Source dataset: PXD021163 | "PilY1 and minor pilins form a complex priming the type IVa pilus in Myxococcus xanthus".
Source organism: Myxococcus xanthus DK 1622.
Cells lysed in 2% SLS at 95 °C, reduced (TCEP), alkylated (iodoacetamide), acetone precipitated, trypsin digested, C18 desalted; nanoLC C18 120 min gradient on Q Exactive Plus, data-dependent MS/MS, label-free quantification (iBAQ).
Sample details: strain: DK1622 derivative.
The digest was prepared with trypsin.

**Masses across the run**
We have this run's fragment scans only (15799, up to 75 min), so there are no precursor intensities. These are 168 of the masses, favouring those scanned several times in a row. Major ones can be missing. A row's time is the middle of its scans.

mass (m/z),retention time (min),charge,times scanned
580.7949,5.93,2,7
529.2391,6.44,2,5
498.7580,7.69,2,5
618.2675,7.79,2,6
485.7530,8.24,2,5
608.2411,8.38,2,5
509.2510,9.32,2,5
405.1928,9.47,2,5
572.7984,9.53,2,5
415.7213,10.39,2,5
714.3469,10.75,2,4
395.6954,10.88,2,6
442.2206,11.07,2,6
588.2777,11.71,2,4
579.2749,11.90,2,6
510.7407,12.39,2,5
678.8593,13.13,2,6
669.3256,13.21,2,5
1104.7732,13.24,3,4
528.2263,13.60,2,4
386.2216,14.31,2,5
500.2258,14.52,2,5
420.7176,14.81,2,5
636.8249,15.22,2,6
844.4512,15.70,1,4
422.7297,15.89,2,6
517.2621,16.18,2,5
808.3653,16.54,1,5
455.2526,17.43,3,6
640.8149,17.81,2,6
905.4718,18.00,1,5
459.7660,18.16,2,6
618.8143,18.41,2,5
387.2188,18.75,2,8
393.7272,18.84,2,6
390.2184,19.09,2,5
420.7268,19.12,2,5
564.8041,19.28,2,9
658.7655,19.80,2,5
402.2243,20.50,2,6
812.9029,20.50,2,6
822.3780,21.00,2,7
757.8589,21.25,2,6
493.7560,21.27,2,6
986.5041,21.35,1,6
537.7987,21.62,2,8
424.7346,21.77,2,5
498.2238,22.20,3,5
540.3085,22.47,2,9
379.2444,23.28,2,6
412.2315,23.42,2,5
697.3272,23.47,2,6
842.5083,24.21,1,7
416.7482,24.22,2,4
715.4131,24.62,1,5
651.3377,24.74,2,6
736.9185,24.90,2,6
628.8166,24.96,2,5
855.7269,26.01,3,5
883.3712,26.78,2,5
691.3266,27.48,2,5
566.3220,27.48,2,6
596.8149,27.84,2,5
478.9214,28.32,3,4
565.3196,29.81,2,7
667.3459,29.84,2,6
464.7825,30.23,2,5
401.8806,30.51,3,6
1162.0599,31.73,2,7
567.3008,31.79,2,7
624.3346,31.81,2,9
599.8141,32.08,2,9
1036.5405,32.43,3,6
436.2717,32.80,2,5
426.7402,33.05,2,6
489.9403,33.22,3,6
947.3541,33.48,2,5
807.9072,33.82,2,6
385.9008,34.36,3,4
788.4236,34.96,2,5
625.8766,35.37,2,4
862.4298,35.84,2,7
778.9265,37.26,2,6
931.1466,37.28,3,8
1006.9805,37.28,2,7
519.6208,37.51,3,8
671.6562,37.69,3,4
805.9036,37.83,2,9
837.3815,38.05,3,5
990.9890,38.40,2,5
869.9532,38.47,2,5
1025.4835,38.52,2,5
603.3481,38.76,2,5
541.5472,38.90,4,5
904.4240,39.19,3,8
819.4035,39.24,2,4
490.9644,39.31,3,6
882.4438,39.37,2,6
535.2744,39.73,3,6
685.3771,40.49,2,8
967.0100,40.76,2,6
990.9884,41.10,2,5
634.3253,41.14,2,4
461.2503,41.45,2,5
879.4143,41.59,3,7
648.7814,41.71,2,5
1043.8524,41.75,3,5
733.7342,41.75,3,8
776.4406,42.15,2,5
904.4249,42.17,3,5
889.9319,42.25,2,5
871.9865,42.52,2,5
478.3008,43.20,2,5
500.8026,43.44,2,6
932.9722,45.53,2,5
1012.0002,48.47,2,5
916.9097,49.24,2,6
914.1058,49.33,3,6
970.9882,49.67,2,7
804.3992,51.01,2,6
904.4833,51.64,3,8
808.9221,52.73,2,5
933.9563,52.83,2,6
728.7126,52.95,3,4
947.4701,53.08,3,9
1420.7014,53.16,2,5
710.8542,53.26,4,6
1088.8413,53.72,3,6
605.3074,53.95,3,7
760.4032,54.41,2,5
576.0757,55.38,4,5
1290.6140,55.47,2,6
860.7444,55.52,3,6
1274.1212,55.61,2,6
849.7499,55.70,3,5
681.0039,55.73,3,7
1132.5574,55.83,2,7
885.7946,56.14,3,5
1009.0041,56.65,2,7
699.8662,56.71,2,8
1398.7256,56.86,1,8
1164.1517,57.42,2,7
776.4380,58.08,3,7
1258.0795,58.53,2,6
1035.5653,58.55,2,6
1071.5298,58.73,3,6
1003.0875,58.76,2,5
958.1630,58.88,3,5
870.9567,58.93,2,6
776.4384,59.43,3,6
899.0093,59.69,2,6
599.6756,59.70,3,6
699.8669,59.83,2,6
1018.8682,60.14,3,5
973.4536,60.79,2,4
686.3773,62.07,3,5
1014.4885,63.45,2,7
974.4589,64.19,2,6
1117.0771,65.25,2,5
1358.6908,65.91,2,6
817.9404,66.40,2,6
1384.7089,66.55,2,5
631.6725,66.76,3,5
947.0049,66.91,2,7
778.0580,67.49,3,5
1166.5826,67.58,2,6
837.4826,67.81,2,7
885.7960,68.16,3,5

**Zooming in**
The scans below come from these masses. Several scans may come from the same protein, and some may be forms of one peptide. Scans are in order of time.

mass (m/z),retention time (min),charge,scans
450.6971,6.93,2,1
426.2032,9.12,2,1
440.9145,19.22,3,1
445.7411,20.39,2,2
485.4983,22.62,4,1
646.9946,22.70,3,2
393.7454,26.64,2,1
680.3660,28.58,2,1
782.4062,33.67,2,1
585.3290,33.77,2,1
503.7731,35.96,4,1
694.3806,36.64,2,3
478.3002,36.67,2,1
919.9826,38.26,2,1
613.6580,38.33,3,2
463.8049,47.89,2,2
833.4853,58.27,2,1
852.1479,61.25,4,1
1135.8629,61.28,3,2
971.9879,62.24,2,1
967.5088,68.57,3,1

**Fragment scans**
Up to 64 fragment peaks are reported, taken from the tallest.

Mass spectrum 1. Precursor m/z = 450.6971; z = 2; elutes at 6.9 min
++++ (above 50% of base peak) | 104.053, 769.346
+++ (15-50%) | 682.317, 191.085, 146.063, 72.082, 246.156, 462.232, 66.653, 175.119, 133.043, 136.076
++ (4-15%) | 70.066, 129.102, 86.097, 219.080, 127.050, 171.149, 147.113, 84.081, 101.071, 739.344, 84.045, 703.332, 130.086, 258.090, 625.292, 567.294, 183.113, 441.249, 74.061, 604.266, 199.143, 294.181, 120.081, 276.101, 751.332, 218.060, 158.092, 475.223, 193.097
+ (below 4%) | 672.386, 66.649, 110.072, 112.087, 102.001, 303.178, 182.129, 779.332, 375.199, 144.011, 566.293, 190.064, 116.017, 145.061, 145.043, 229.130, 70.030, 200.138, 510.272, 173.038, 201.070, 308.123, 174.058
Fragment matches:
175.119: y1
246.156: y2
375.199: y3
462.232: y4
625.292: y5
682.317: y6
769.346: y7
219.080: b2
276.101: b3
158.092: y1-NH3
229.130: y2-NH3
751.332: y7-H2O
201.070: b2-H2O
258.090: b3-H2O
191.085: a2
127.050: int(SG-H2O)
145.061: int(SG)
308.123: int(SGY)
84.045: Imm-E-H2O
104.053: Imm-M
112.087: Imm-R-NH3
136.076: Imm-Y
Top candidate: MSGYSEAR
Confidence: 99%

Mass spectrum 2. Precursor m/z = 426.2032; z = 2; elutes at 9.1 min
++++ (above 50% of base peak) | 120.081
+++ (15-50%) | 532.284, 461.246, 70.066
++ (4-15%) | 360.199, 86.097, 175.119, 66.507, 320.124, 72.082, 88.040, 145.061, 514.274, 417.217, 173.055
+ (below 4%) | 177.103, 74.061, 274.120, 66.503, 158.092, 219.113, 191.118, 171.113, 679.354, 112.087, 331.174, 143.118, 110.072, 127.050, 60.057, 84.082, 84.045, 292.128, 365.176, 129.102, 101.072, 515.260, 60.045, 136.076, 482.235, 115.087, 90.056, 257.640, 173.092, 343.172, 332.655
Fragment matches:
175.119: y1
360.199: y3
461.246: y4
532.284: y5
679.354: y6
173.055: b2
320.124: b3
158.092: y1-NH3
343.172: y3-NH3
514.274: y5-H2O
515.260: y5-NH3
257.640: y5-H2O++
331.174: y6-H2O++
88.040: a1
145.061: a2
292.128: a3
173.092: int(AT)
191.118: int(FA-CO)
219.113: int(FA)
74.061: Imm-T
84.045: Imm-Q-NH3
101.072: Imm-Q
112.087: Imm-R-NH3
120.081: Imm-F
Top candidate: DGFATGQR
Confidence: 99%

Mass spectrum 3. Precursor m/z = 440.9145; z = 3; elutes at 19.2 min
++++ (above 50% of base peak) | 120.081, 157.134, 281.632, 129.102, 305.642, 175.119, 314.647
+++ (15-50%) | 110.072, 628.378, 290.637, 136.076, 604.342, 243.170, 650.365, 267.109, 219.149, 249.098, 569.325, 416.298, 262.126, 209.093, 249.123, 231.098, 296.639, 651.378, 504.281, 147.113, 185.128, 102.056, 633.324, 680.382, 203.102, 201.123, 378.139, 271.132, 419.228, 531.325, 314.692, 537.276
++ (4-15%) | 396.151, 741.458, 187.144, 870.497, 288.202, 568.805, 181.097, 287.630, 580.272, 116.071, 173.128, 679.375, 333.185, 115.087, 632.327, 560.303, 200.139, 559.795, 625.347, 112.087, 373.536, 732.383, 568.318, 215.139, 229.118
Fragment matches:
175.119: y1
288.202: y2
416.298: y3
531.325: y4
628.378: y5
314.692: y5++
741.458: y6
870.497: y7
504.281: y8++
568.805: y9++
625.347: y10++
185.128: b2
580.272: b5
290.637: b5++
200.139: y3-NH3++
559.795: y9-H2O++
281.632: b5-H2O++
157.134: a2
378.139: int(EHE-H2O)
396.151: int(EHE)
102.056: Imm-E
110.072: Imm-H
112.087: Imm-R-NH3
Top candidate: ALEHELPDKLR
Confidence: 99%

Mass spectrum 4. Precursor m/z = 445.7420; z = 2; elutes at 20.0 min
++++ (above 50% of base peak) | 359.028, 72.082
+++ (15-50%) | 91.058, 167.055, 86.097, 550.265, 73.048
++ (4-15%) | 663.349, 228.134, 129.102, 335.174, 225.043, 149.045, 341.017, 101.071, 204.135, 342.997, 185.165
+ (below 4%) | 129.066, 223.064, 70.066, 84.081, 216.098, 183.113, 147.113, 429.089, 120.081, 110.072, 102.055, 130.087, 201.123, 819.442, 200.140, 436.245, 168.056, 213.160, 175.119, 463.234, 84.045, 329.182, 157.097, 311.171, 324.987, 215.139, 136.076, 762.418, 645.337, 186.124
Fragment matches:
147.113: y1
204.135: y2
335.174: y3
463.234: y4
550.265: y5
663.349: y6
762.418: y7
819.442: y8
129.066: b2
228.134: b3
129.102: y1-H2O
130.087: y1-NH3
186.124: y2-H2O
645.337: y6-H2O
101.071: a2
200.140: a3
311.171: int(LSQ-H2O)
329.182: int(LSQ)
72.082: Imm-V
84.045: Imm-Q-NH3
84.081: Imm-K-NH3
86.097: Imm-L/I
Top candidate: AGVLSQMGK
Confidence: 99%

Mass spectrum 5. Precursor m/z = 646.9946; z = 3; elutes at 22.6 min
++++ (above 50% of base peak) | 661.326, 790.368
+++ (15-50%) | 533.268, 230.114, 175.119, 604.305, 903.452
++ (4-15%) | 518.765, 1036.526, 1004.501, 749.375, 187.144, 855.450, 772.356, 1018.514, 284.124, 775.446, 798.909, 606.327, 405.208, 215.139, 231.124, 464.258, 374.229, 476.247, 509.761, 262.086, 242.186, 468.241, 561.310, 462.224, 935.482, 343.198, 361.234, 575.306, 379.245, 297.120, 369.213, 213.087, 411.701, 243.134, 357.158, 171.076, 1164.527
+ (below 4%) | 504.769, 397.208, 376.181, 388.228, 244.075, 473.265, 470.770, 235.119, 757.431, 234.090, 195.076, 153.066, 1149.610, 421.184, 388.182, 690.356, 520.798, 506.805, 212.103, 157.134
Fragment matches:
175.119: y1
405.208: y3
476.247: y4
533.268: y5
604.305: y6
661.326: y7
790.368: y8
903.452: y9
1004.501: y10
1164.527: y11
242.186: b2
379.245: b3
775.446: b7
388.228: b7++
935.482: b8
468.241: b8++
1036.526: b9
518.765: b9++
1149.610: b10
575.306: b10++
388.182: y3-NH3
230.114: y4-NH3++
772.356: y8-H2O
361.234: b3-H2O
757.431: b7-H2O
1018.514: b9-H2O
509.761: b9-H2O++
187.144: int(TL-CO)
213.087: int(PD)
215.139: int(TL)
234.090: int(C[Carbamidomethyl]T-CO)
235.119: int(HP)
243.134: int(LE)
244.075: int(C[Carbamidomethyl]T-H2O)
262.086: int(C[Carbamidomethyl]T)
284.124: int(PDA)
397.208: int(PDAI)
421.184: int(HPDA)
Top candidate: IKHPDAIC[Carbamidomethyl]TLEGAGATER
Confidence: 99%

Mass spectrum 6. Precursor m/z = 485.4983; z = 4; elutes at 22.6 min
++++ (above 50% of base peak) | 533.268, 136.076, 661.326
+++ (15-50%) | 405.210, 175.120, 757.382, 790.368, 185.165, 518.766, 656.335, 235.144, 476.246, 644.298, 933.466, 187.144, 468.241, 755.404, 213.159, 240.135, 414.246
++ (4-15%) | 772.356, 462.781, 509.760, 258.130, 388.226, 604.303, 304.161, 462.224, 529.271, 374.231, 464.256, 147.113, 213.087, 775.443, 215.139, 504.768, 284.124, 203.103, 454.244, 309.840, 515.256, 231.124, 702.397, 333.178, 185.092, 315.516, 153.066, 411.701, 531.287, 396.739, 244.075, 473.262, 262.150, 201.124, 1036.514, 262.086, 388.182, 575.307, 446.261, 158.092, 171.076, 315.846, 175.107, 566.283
Same neutral mass as scan 5, in a different charge state and at about the same time. Shared peaks include scan 5's b10++, y1, y3, y4, y5, y6, y7 and y8.
Fragment matches:
175.120: y1
304.161: y2
405.210: y3
476.246: y4
533.268: y5
604.303: y6
661.326: y7
790.368: y8
775.443: b7
388.226: b7++
468.241: b8++
518.766: b9++
575.307: b10++
158.092: y1-NH3
388.182: y3-NH3
515.256: y5-H2O
258.130: y5-H2O++
644.298: y7-NH3
772.356: y8-H2O
509.760: b9-H2O++
185.092: int(PD-CO)
187.144: int(TL-CO)
213.087: int(PD)
215.139: int(TL)
244.075: int(C[Carbamidomethyl]T-H2O)
262.086: int(C[Carbamidomethyl]T)
284.124: int(PDA)
Top candidate: IKHPDAIC[Carbamidomethyl]TLEGAGATER
Confidence: 99%

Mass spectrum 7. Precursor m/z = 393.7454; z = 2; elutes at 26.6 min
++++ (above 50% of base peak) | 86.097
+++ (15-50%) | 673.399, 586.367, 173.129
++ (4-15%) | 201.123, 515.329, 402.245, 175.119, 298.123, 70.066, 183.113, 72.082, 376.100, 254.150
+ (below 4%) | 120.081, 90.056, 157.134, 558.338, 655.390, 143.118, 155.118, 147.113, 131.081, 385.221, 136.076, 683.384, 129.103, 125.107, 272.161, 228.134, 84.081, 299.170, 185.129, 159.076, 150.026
Fragment matches:
175.119: y1
402.245: y3
515.329: y4
586.367: y5
673.399: y6
201.123: b2
272.161: b3
385.221: y3-NH3
655.390: y6-H2O
183.113: b2-H2O
254.150: b3-H2O
173.129: a2
131.081: int(SA-CO)
157.134: int(AL-CO)
159.076: int(SA)
185.129: int(AL)
228.134: int(LN)
299.170: int(ALN)
86.097: Imm-L/I
Top candidate: LSALNIR
Confidence: 99%

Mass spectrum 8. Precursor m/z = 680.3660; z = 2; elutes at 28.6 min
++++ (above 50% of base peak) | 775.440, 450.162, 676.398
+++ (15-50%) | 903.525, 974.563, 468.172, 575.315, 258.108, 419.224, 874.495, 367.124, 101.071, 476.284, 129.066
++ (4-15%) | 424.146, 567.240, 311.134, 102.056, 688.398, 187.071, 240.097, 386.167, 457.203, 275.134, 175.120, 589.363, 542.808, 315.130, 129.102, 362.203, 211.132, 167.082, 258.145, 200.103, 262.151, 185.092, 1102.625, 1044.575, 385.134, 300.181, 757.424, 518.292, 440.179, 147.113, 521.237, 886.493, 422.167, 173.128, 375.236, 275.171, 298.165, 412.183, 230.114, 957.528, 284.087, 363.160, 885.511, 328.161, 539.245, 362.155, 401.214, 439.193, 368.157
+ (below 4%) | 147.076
Fragment matches:
175.120: y1
262.151: y2
375.236: y3
476.284: y4
589.363: y5
676.398: y6
903.525: y8
974.563: y9
1102.625: y10
129.066: b2
258.108: b3
386.167: b4
457.203: b5
885.511: y8-H2O
886.493: y8-NH3
957.528: y9-NH3
542.808: y10-H2O++
240.097: b3-H2O
368.157: b4-H2O
439.193: b5-H2O
440.179: b5-NH3
101.071: a2
230.114: a3
315.130: int(GEQ)
328.161: int(QAQ)
102.056: Imm-E
Top candidate: AGEQAQVSLTLSR
Confidence: 99%

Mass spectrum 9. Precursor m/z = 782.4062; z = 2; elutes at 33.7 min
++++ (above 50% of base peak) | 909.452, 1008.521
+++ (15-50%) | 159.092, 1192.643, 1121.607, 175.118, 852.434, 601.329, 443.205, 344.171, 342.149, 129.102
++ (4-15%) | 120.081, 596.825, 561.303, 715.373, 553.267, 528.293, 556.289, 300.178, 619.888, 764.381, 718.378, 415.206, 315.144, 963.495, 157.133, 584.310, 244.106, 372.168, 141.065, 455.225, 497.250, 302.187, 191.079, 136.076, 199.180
Fragment matches:
175.118: y1
601.329: y5
715.373: y6
852.434: y7
909.452: y8
455.225: y8++
1008.521: y9
1121.607: y10
561.303: y10++
1192.643: y11
596.825: y11++
718.378: y13++
372.168: b4
443.205: b5
556.289: b6
584.310: y5-NH3
344.171: a4
415.206: a5
528.293: a6
244.106: int(GW)
315.144: int(AGW)
159.092: Imm-W
Top candidate: GAGWALVGHNPSLER
Confidence: 99%

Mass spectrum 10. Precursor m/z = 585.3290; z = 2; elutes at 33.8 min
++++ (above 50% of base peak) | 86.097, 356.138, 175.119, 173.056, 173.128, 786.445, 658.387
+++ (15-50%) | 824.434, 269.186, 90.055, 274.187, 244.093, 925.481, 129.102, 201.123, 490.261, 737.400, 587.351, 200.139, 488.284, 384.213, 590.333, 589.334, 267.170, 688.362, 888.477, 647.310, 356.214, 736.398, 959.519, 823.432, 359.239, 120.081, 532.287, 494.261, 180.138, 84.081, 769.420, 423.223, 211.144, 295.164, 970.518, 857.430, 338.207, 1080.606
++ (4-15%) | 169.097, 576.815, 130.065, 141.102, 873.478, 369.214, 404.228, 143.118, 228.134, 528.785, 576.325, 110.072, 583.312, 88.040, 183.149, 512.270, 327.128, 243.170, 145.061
Fragment matches:
175.119: y1
274.187: y2
688.362: y6
888.477: y8
959.519: y9
528.785: y10++
211.144: b2
369.214: b4
183.149: a2
576.325: prec-H2O++
576.815: prec-NH3++
86.097: Imm-L/I
88.040: Imm-D
Top candidate: LPASLVAEDVR
Confidence: 99%
Likely also present: DGATSFVSLDR/2 at m/z 584.29, with b2 173.056, b3 244.093, y4 490.261, y6 736.398, y7 823.432

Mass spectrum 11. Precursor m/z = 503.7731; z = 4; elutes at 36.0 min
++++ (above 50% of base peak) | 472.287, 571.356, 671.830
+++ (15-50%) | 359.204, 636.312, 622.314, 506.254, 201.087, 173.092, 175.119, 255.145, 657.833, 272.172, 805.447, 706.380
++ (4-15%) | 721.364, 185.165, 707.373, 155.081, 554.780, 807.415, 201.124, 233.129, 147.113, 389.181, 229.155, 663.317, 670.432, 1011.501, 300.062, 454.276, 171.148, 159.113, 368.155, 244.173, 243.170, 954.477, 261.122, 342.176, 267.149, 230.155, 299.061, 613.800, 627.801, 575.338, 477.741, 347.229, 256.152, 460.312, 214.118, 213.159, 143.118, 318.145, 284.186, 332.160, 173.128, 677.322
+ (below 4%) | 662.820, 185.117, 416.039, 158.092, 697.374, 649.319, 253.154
Fragment matches:
175.119: y1
272.172: y2
359.204: y3
472.287: y4
571.356: y5
807.415: b7
954.477: b8
477.741: b8++
1011.501: b9
506.254: b9++
554.780: b10++
636.312: b11++
671.830: b12++
721.364: b13++
158.092: y1-NH3
255.145: y2-NH3
342.176: y3-NH3
454.276: y4-H2O
627.801: b11-NH3++
662.820: b12-H2O++
663.317: b12-NH3++
155.081: int(GP)
173.128: int(LS-CO)
185.165: int(VL-CO)
201.124: int(LS)
213.159: int(VL)
233.129: int(PY-CO)
261.122: int(PY)
318.145: int(GPY)
332.160: int(PYA)
389.181: int(GPYA)
Top candidate: KLNEQGHFGPYAVVLSPR
Confidence: 99%
Likely also present: AEVMDISLK/2 at m/z 503.27, with y1 147.113, b2 201.087, y3 347.229, y4 460.312, y5 575.338, y6 706.380, y7 805.447

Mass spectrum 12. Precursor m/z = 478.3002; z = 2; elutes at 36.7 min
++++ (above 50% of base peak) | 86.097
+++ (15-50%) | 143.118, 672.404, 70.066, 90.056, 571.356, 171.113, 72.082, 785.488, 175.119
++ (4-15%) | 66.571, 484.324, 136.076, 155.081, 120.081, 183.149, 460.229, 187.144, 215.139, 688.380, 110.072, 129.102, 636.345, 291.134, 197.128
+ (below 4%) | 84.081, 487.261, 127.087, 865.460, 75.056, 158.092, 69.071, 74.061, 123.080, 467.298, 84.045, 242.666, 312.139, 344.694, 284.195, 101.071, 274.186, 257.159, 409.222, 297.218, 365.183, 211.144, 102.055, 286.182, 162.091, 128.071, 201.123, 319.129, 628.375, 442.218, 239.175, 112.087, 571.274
Fragment matches:
175.119: y1
274.186: y2
484.324: y4
242.666: y4++
571.356: y5
286.182: y5++
672.404: y6
785.488: y7
171.113: b2
284.195: b3
158.092: y1-NH3
257.159: y2-NH3
467.298: y4-NH3
143.118: a2
183.149: int(PL-CO)
187.144: int(IT-CO)
197.128: int(IT-H2O)
211.144: int(PL)
215.139: int(IT)
70.066: Imm-P
72.082: Imm-V
74.061: Imm-T
86.097: Imm-L/I
112.087: Imm-R-NH3
Top candidate: GIITSPLVR
Confidence: 99%

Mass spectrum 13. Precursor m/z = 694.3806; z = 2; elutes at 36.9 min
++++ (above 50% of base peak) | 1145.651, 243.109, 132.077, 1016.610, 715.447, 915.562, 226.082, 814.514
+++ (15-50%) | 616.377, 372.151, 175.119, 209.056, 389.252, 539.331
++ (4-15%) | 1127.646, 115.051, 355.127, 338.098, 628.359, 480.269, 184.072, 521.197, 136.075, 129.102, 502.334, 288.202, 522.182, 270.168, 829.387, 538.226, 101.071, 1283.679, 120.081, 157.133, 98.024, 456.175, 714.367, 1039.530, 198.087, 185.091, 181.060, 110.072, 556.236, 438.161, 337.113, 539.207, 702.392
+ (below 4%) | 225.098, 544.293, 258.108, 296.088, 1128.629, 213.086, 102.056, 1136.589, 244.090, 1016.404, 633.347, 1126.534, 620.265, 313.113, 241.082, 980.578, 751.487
Fragment matches:
175.119: y1
288.202: y2
389.252: y3
502.334: y4
616.377: y5
715.447: y6
814.514: y7
915.562: y8
1016.610: y9
1145.651: y10
243.109: b2
372.151: b3
1127.646: y10-H2O
1128.629: y10-NH3
628.359: y11-H2O++
225.098: b2-H2O
226.082: b2-NH3
355.127: b3-NH3
456.175: b4-NH3
556.236: b5-H2O
258.108: int(QE)
101.071: Imm-Q
102.056: Imm-E
Top candidate: NQETTVVNITLR
Confidence: 99%

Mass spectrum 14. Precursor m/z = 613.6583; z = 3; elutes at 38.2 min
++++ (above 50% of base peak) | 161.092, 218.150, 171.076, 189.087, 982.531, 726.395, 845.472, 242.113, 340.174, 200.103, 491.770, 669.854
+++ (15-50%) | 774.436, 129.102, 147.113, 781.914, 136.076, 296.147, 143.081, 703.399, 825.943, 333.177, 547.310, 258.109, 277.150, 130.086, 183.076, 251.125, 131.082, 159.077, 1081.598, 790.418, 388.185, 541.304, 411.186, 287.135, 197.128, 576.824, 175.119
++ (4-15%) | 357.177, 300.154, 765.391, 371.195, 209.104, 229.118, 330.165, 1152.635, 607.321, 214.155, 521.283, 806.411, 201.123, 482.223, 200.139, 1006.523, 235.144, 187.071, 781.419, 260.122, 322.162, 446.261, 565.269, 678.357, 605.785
Fragment matches:
147.113: y1
218.150: y2
333.177: y3
446.261: y4
547.310: y5
703.399: y7
774.436: y8
845.472: y9
982.531: y10
491.770: y10++
1081.598: y11
541.304: y11++
1152.635: y12
576.824: y12++
669.854: y14++
726.395: y15++
790.418: y16++
825.943: y17++
189.087: b2
260.122: b3
388.185: b4
129.102: y1-H2O
130.086: y1-NH3
200.139: y2-H2O
201.123: y2-NH3
781.419: y16-H2O++
781.914: y16-NH3++
171.076: b2-H2O
242.113: b3-H2O
161.092: a2
131.082: int(SA-CO)
143.081: int(AA)
159.077: int(SA)
187.071: int(DA)
200.103: int(AQ)
209.104: int(HA)
229.118: int(LD)
258.109: int(DAA)
287.135: int(SAQ)
300.154: int(LDA)
330.165: int(TLD)
357.177: int(QLD)
371.195: int(LDAA)
Top candidate: TSAQLDAAVHAAGVTLDAK
Confidence: 99%

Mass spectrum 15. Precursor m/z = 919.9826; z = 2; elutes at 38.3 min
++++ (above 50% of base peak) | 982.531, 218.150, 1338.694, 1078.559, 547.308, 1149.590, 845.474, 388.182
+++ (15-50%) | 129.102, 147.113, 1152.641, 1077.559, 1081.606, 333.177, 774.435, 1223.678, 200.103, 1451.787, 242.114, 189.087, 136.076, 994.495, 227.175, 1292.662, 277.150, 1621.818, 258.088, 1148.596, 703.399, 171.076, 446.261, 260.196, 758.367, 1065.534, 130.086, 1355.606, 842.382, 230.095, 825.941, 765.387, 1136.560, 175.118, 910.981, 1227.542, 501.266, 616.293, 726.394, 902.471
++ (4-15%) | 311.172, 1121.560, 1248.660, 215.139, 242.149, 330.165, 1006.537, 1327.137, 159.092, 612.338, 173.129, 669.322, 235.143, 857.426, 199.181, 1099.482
The same neutral mass as scan 14, at another charge and at about the same time. Recurring here: that scan's y7, y8, y9, y10, y11, y12, y15++ and y17++.
Fragment matches:
147.113: y1
218.150: y2
333.177: y3
446.261: y4
547.308: y5
703.399: y7
774.435: y8
845.474: y9
982.531: y10
1081.606: y11
1152.641: y12
1223.678: y13
612.338: y13++
1338.694: y14
1451.787: y15
726.394: y15++
825.941: y17++
189.087: b2
388.182: b4
501.266: b5
616.293: b6
758.367: b8
994.495: b10
1065.534: b11
1136.560: b12
1292.662: b14
1621.818: b17
129.102: y1-H2O
130.086: y1-NH3
171.076: b2-H2O
242.114: b3-H2O
669.322: b7-H2O
910.981: prec-H2O++
200.103: int(AQ)
215.139: int(TL)
242.149: int(QL)
330.165: int(TLD)
Top candidate: TSAQLDAAVHAAGVTLDAK
Confidence: 99%

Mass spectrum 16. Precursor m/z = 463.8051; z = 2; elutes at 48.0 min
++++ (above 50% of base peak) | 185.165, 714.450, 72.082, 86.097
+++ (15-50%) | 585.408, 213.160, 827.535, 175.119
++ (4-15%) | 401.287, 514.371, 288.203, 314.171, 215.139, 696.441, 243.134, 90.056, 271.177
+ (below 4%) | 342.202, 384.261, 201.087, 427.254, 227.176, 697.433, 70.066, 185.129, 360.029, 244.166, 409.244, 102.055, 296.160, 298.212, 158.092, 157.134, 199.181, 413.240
Fragment matches:
175.119: y1
288.203: y2
401.287: y3
514.371: y4
585.408: y5
714.450: y6
827.535: y7
213.160: b2
342.202: b3
413.240: b4
158.092: y1-NH3
271.177: y2-NH3
384.261: y3-NH3
696.441: y6-H2O
185.165: a2
157.134: int(AL-CO)
185.129: int(AL)
199.181: int(LL-CO)
201.087: int(EA)
215.139: int(LE-CO)
227.176: int(LL)
243.134: int(LE)
296.160: int(LEA-H2O)
298.212: int(ALL)
314.171: int(LEA)
427.254: int(LEAL)
72.082: Imm-V
86.097: Imm-L/I
102.055: Imm-E
Top candidate: VLEALLLR
Confidence: 99%

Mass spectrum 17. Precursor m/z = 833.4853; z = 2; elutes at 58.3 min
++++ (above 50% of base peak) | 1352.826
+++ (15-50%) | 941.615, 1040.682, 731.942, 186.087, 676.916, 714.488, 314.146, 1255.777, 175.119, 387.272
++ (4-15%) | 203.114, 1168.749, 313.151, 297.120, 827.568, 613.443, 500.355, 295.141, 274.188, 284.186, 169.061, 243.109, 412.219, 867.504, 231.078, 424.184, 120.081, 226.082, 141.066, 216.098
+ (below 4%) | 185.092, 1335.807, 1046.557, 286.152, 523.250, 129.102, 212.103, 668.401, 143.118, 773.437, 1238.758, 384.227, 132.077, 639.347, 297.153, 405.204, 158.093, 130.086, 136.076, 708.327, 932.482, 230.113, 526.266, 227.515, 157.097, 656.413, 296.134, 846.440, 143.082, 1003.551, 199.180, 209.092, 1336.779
Fragment matches:
175.119: y1
274.188: y2
387.272: y3
500.355: y4
613.443: y5
714.488: y6
827.568: y7
941.615: y8
1040.682: y9
1168.749: y10
1255.777: y11
1352.826: y12
676.916: y12++
186.087: b2
314.146: b3
1238.758: y11-NH3
1335.807: y12-NH3
668.401: y12-NH3++
731.942: y13-H2O++
169.061: b2-NH3
296.134: b3-H2O
297.120: b3-NH3
708.327: b7-NH3
158.093: a2
286.152: a3
157.097: int(PS-CO)
185.092: int(PS)
216.098: int(SQ)
243.109: int(NQ)
295.141: int(QPS-H2O)
313.151: int(QPS)
412.219: int(PSQV)
526.266: int(PSQVN)
639.347: int(PSQVNL)
Top candidate: ANQPSQVNLTLLLVR
Confidence: 99%

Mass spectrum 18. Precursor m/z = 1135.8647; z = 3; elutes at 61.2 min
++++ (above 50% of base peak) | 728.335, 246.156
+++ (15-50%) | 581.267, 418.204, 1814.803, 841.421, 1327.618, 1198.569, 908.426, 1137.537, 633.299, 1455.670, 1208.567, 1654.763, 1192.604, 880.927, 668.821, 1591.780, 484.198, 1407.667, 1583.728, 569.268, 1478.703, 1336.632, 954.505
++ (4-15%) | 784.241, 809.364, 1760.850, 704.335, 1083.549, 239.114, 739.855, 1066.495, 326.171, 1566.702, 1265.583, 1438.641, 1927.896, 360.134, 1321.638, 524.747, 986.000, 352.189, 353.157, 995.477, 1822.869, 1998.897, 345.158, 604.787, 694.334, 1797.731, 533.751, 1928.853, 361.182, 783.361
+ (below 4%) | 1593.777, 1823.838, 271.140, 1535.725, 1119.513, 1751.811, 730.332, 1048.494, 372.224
Fragment matches:
246.156: y2
361.182: y3
418.204: y4
581.267: y5
728.335: y6
841.421: y7
954.505: y8
1083.549: y9
1198.569: y10
1327.618: y11
1455.670: y12
1583.728: y13
1654.763: y14
1814.803: y15
1927.896: y16
1998.897: y17
239.114: b2
353.157: b3
484.198: b4
694.334: b6
809.364: b7
908.426: b8
995.477: b9
1066.495: b10
533.751: b10++
1137.537: b11
569.268: b11++
1208.567: b12
604.787: b12++
1265.583: b13
633.299: b13++
1336.632: b14
668.821: b14++
1407.667: b15
704.335: b15++
1478.703: b16
739.855: b16++
1591.780: b17
1751.811: b18
1822.869: b19
1438.641: y12-NH3
1566.702: y13-NH3
783.361: y13-H2O++
1048.494: b10-H2O
524.747: b10-H2O++
1119.513: b11-H2O
271.140: int(AAAG)
326.171: int(PLD)
345.158: int(ALC[Carbamidomethyl])
360.134: int(C[Carbamidomethyl]AQ)
Top candidate: THNMPLDVSAAAGAAALC[Carbamidomethyl]AQQEDELIFYGDAR
Confidence: 99%

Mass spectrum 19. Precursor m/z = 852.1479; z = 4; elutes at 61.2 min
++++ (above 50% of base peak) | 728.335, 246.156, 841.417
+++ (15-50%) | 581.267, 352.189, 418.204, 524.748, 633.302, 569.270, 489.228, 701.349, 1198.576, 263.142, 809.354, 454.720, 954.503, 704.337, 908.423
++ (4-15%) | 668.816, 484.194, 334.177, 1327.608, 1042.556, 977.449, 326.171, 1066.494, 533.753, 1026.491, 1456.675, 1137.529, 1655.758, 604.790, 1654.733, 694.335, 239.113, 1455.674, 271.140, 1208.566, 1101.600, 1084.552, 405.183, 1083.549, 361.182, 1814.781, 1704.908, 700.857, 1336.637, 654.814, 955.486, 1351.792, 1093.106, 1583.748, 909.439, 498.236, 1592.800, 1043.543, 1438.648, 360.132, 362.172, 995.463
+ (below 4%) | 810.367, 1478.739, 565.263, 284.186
Same neutral mass as scan 18, in a different charge state and at about the same time. Shared peaks include that scan's y7, y8, y9, y10, y11, y12, y13 and y15.
Fragment matches:
246.156: y2
361.182: y3
418.204: y4
581.267: y5
728.335: y6
841.417: y7
954.503: y8
1083.549: y9
1198.576: y10
1327.608: y11
1455.674: y12
1583.748: y13
1814.781: y15
239.113: b2
484.194: b4
694.335: b6
809.354: b7
405.183: b7++
908.423: b8
454.720: b8++
995.463: b9
498.236: b9++
1066.494: b10
533.753: b10++
1137.529: b11
569.270: b11++
1208.566: b12
604.790: b12++
633.302: b13++
1336.637: b14
668.816: b14++
704.337: b15++
1438.648: y12-NH3
1026.491: y18-H2O++
977.449: b9-H2O
489.228: b9-H2O++
524.748: b10-H2O++
271.140: int(AAAG)
326.171: int(PLD)
360.132: int(C[Carbamidomethyl]AQ)
1084.552: y9 M+1
Top candidate: THNMPLDVSAAAGAAALC[Carbamidomethyl]AQQEDELIFYGDAR
Confidence: 99%

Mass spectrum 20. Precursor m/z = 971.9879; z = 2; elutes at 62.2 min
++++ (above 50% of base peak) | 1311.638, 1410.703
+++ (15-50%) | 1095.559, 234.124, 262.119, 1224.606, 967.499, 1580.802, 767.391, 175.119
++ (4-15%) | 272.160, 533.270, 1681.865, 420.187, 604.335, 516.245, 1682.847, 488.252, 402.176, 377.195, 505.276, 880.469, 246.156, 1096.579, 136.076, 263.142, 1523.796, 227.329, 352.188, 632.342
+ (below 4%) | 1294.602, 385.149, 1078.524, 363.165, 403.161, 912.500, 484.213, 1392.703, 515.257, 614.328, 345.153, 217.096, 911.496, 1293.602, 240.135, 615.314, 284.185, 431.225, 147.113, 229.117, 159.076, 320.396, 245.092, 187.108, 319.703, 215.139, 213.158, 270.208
Fragment matches:
175.119: y1
246.156: y2
377.195: y3
767.391: y6
880.469: y7
967.499: y8
1095.559: y9
1224.606: y10
1311.638: y11
1410.703: y12
1523.796: y13
1580.802: y14
1681.865: y15
262.119: b2
363.165: b3
420.187: b4
533.270: b5
632.342: b6
1078.524: y9-NH3
1294.602: y11-NH3
1392.703: y12-H2O
245.092: b2-NH3
345.153: b3-H2O
402.176: b4-H2O
403.161: b4-NH3
515.257: b5-H2O
516.245: b5-NH3
614.328: b6-H2O
615.314: b6-NH3
234.124: a2
505.276: a5
159.076: int(TG)
187.108: int(VS)
213.158: int(LV)
272.160: int(TGL)
136.076: Imm-Y
Top candidate: NFTGLVSEQSLYNLMAR
Confidence: 99%

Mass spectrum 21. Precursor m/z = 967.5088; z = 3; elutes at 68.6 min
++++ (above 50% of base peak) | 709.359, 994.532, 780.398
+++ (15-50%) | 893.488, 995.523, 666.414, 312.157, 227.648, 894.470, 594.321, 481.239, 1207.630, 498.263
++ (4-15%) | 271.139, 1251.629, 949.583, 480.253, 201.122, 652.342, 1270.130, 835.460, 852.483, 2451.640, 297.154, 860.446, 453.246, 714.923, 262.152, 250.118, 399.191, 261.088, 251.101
Fragment matches:
480.253: y4
652.342: y6
709.359: y7
780.398: y8
893.488: y9
994.532: y10
1207.630: y12
271.139: b3
399.191: b5
498.263: b6
852.483: b9
894.470: y18-H2O++
481.239: b6-NH3
594.321: b7-NH3
835.460: b9-NH3
1251.629: b14-H2O
201.122: int(VT)
Top candidate: GNVAGVIQLEGGSSPVDINVTLAGTAFSAR
Confidence: 90%

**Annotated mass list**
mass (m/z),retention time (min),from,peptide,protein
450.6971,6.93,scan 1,MSGYSEAR,Lipoprotein (Q1DAE0)
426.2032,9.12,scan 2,DGFATGQR,Lipoprotein (Q1DAE0)
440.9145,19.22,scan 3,ALEHELPDKLR,Phosphoglycerate mutase family protein (Q1D331)
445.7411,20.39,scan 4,AGVLSQMGK,DUF2911 domain-containing protein (Q1CZ46)
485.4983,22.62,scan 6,IKHPDAIC[Carbamidomethyl]TLEGAGATER,encA
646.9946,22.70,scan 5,IKHPDAIC[Carbamidomethyl]TLEGAGATER,encA
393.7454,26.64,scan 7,LSALNIR,Oxidoreductase aldo/keto reductase family (Q1DEH7)
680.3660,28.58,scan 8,AGEQAQVSLTLSR,Lipoprotein (Q1DAE0)
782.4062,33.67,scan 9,GAGWALVGHNPSLER,Phosphoglycerate mutase family protein (Q1D331)
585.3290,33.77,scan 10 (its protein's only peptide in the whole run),LPASLVAEDVR,"Transcriptional regulator, LysR family (Q1CYD3) (rests on one peptide)"
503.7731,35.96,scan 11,KLNEQGHFGPYAVVLSPR,encA
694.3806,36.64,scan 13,NQETTVVNITLR,Lipoprotein (Q1DAE0)
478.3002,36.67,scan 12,GIITSPLVR,Phosphoglycerate mutase family protein (Q1D331)
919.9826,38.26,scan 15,TSAQLDAAVHAAGVTLDAK,Oxidoreductase aldo/keto reductase family (Q1DEH7)
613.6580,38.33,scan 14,TSAQLDAAVHAAGVTLDAK,Oxidoreductase aldo/keto reductase family (Q1DEH7)
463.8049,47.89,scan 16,VLEALLLR,encA
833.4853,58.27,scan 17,ANQPSQVNLTLLLVR,Lipoprotein (Q1DAE0)
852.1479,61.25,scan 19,THNMPLDVSAAAGAAALC[Carbamidomethyl]AQQEDELIFYGDAR,encA
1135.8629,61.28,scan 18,THNMPLDVSAAAGAAALC[Carbamidomethyl]AQQEDELIFYGDAR,encA
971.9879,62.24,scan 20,NFTGLVSEQSLYNLMAR,Oxidoreductase aldo/keto reductase family (Q1DEH7)
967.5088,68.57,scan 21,GNVAGVIQLEGGSSPVDINVTLAGTAFSAR,Lipoprotein (Q1DAE0)

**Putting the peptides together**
- Scans 1, 2, 8, 13, 17 and 21: 6 peptides of Lipoprotein (MXAN_2160, Q1DAE0). These scans cover residues 142-149, 318-332, 495-524, 548-555, 561-573 and 642-653 of its 988 residues.
- Scans 3, 9 and 12: 3 peptides of Phosphoglycerate mutase family protein (MXAN_4780, Q1D331). These scans cover residues 52-60, 101-115 and 120-130 of its 164 residues.
- Scans 5, 6, 11, 16, 18 and 19: 4 peptides of Type 1 encapsulin shell protein EncA (encA, Q1D6H4). These scans cover residues 104-135, 171-188 and 261-286 of its 287 residues.
- Scans 7, 14, 15 and 20: 3 peptides of Oxidoreductase aldo/keto reductase family (MXAN_0678, Q1DEH7). These scans cover residues 99-105, 174-190 and 284-302 of its 323 residues.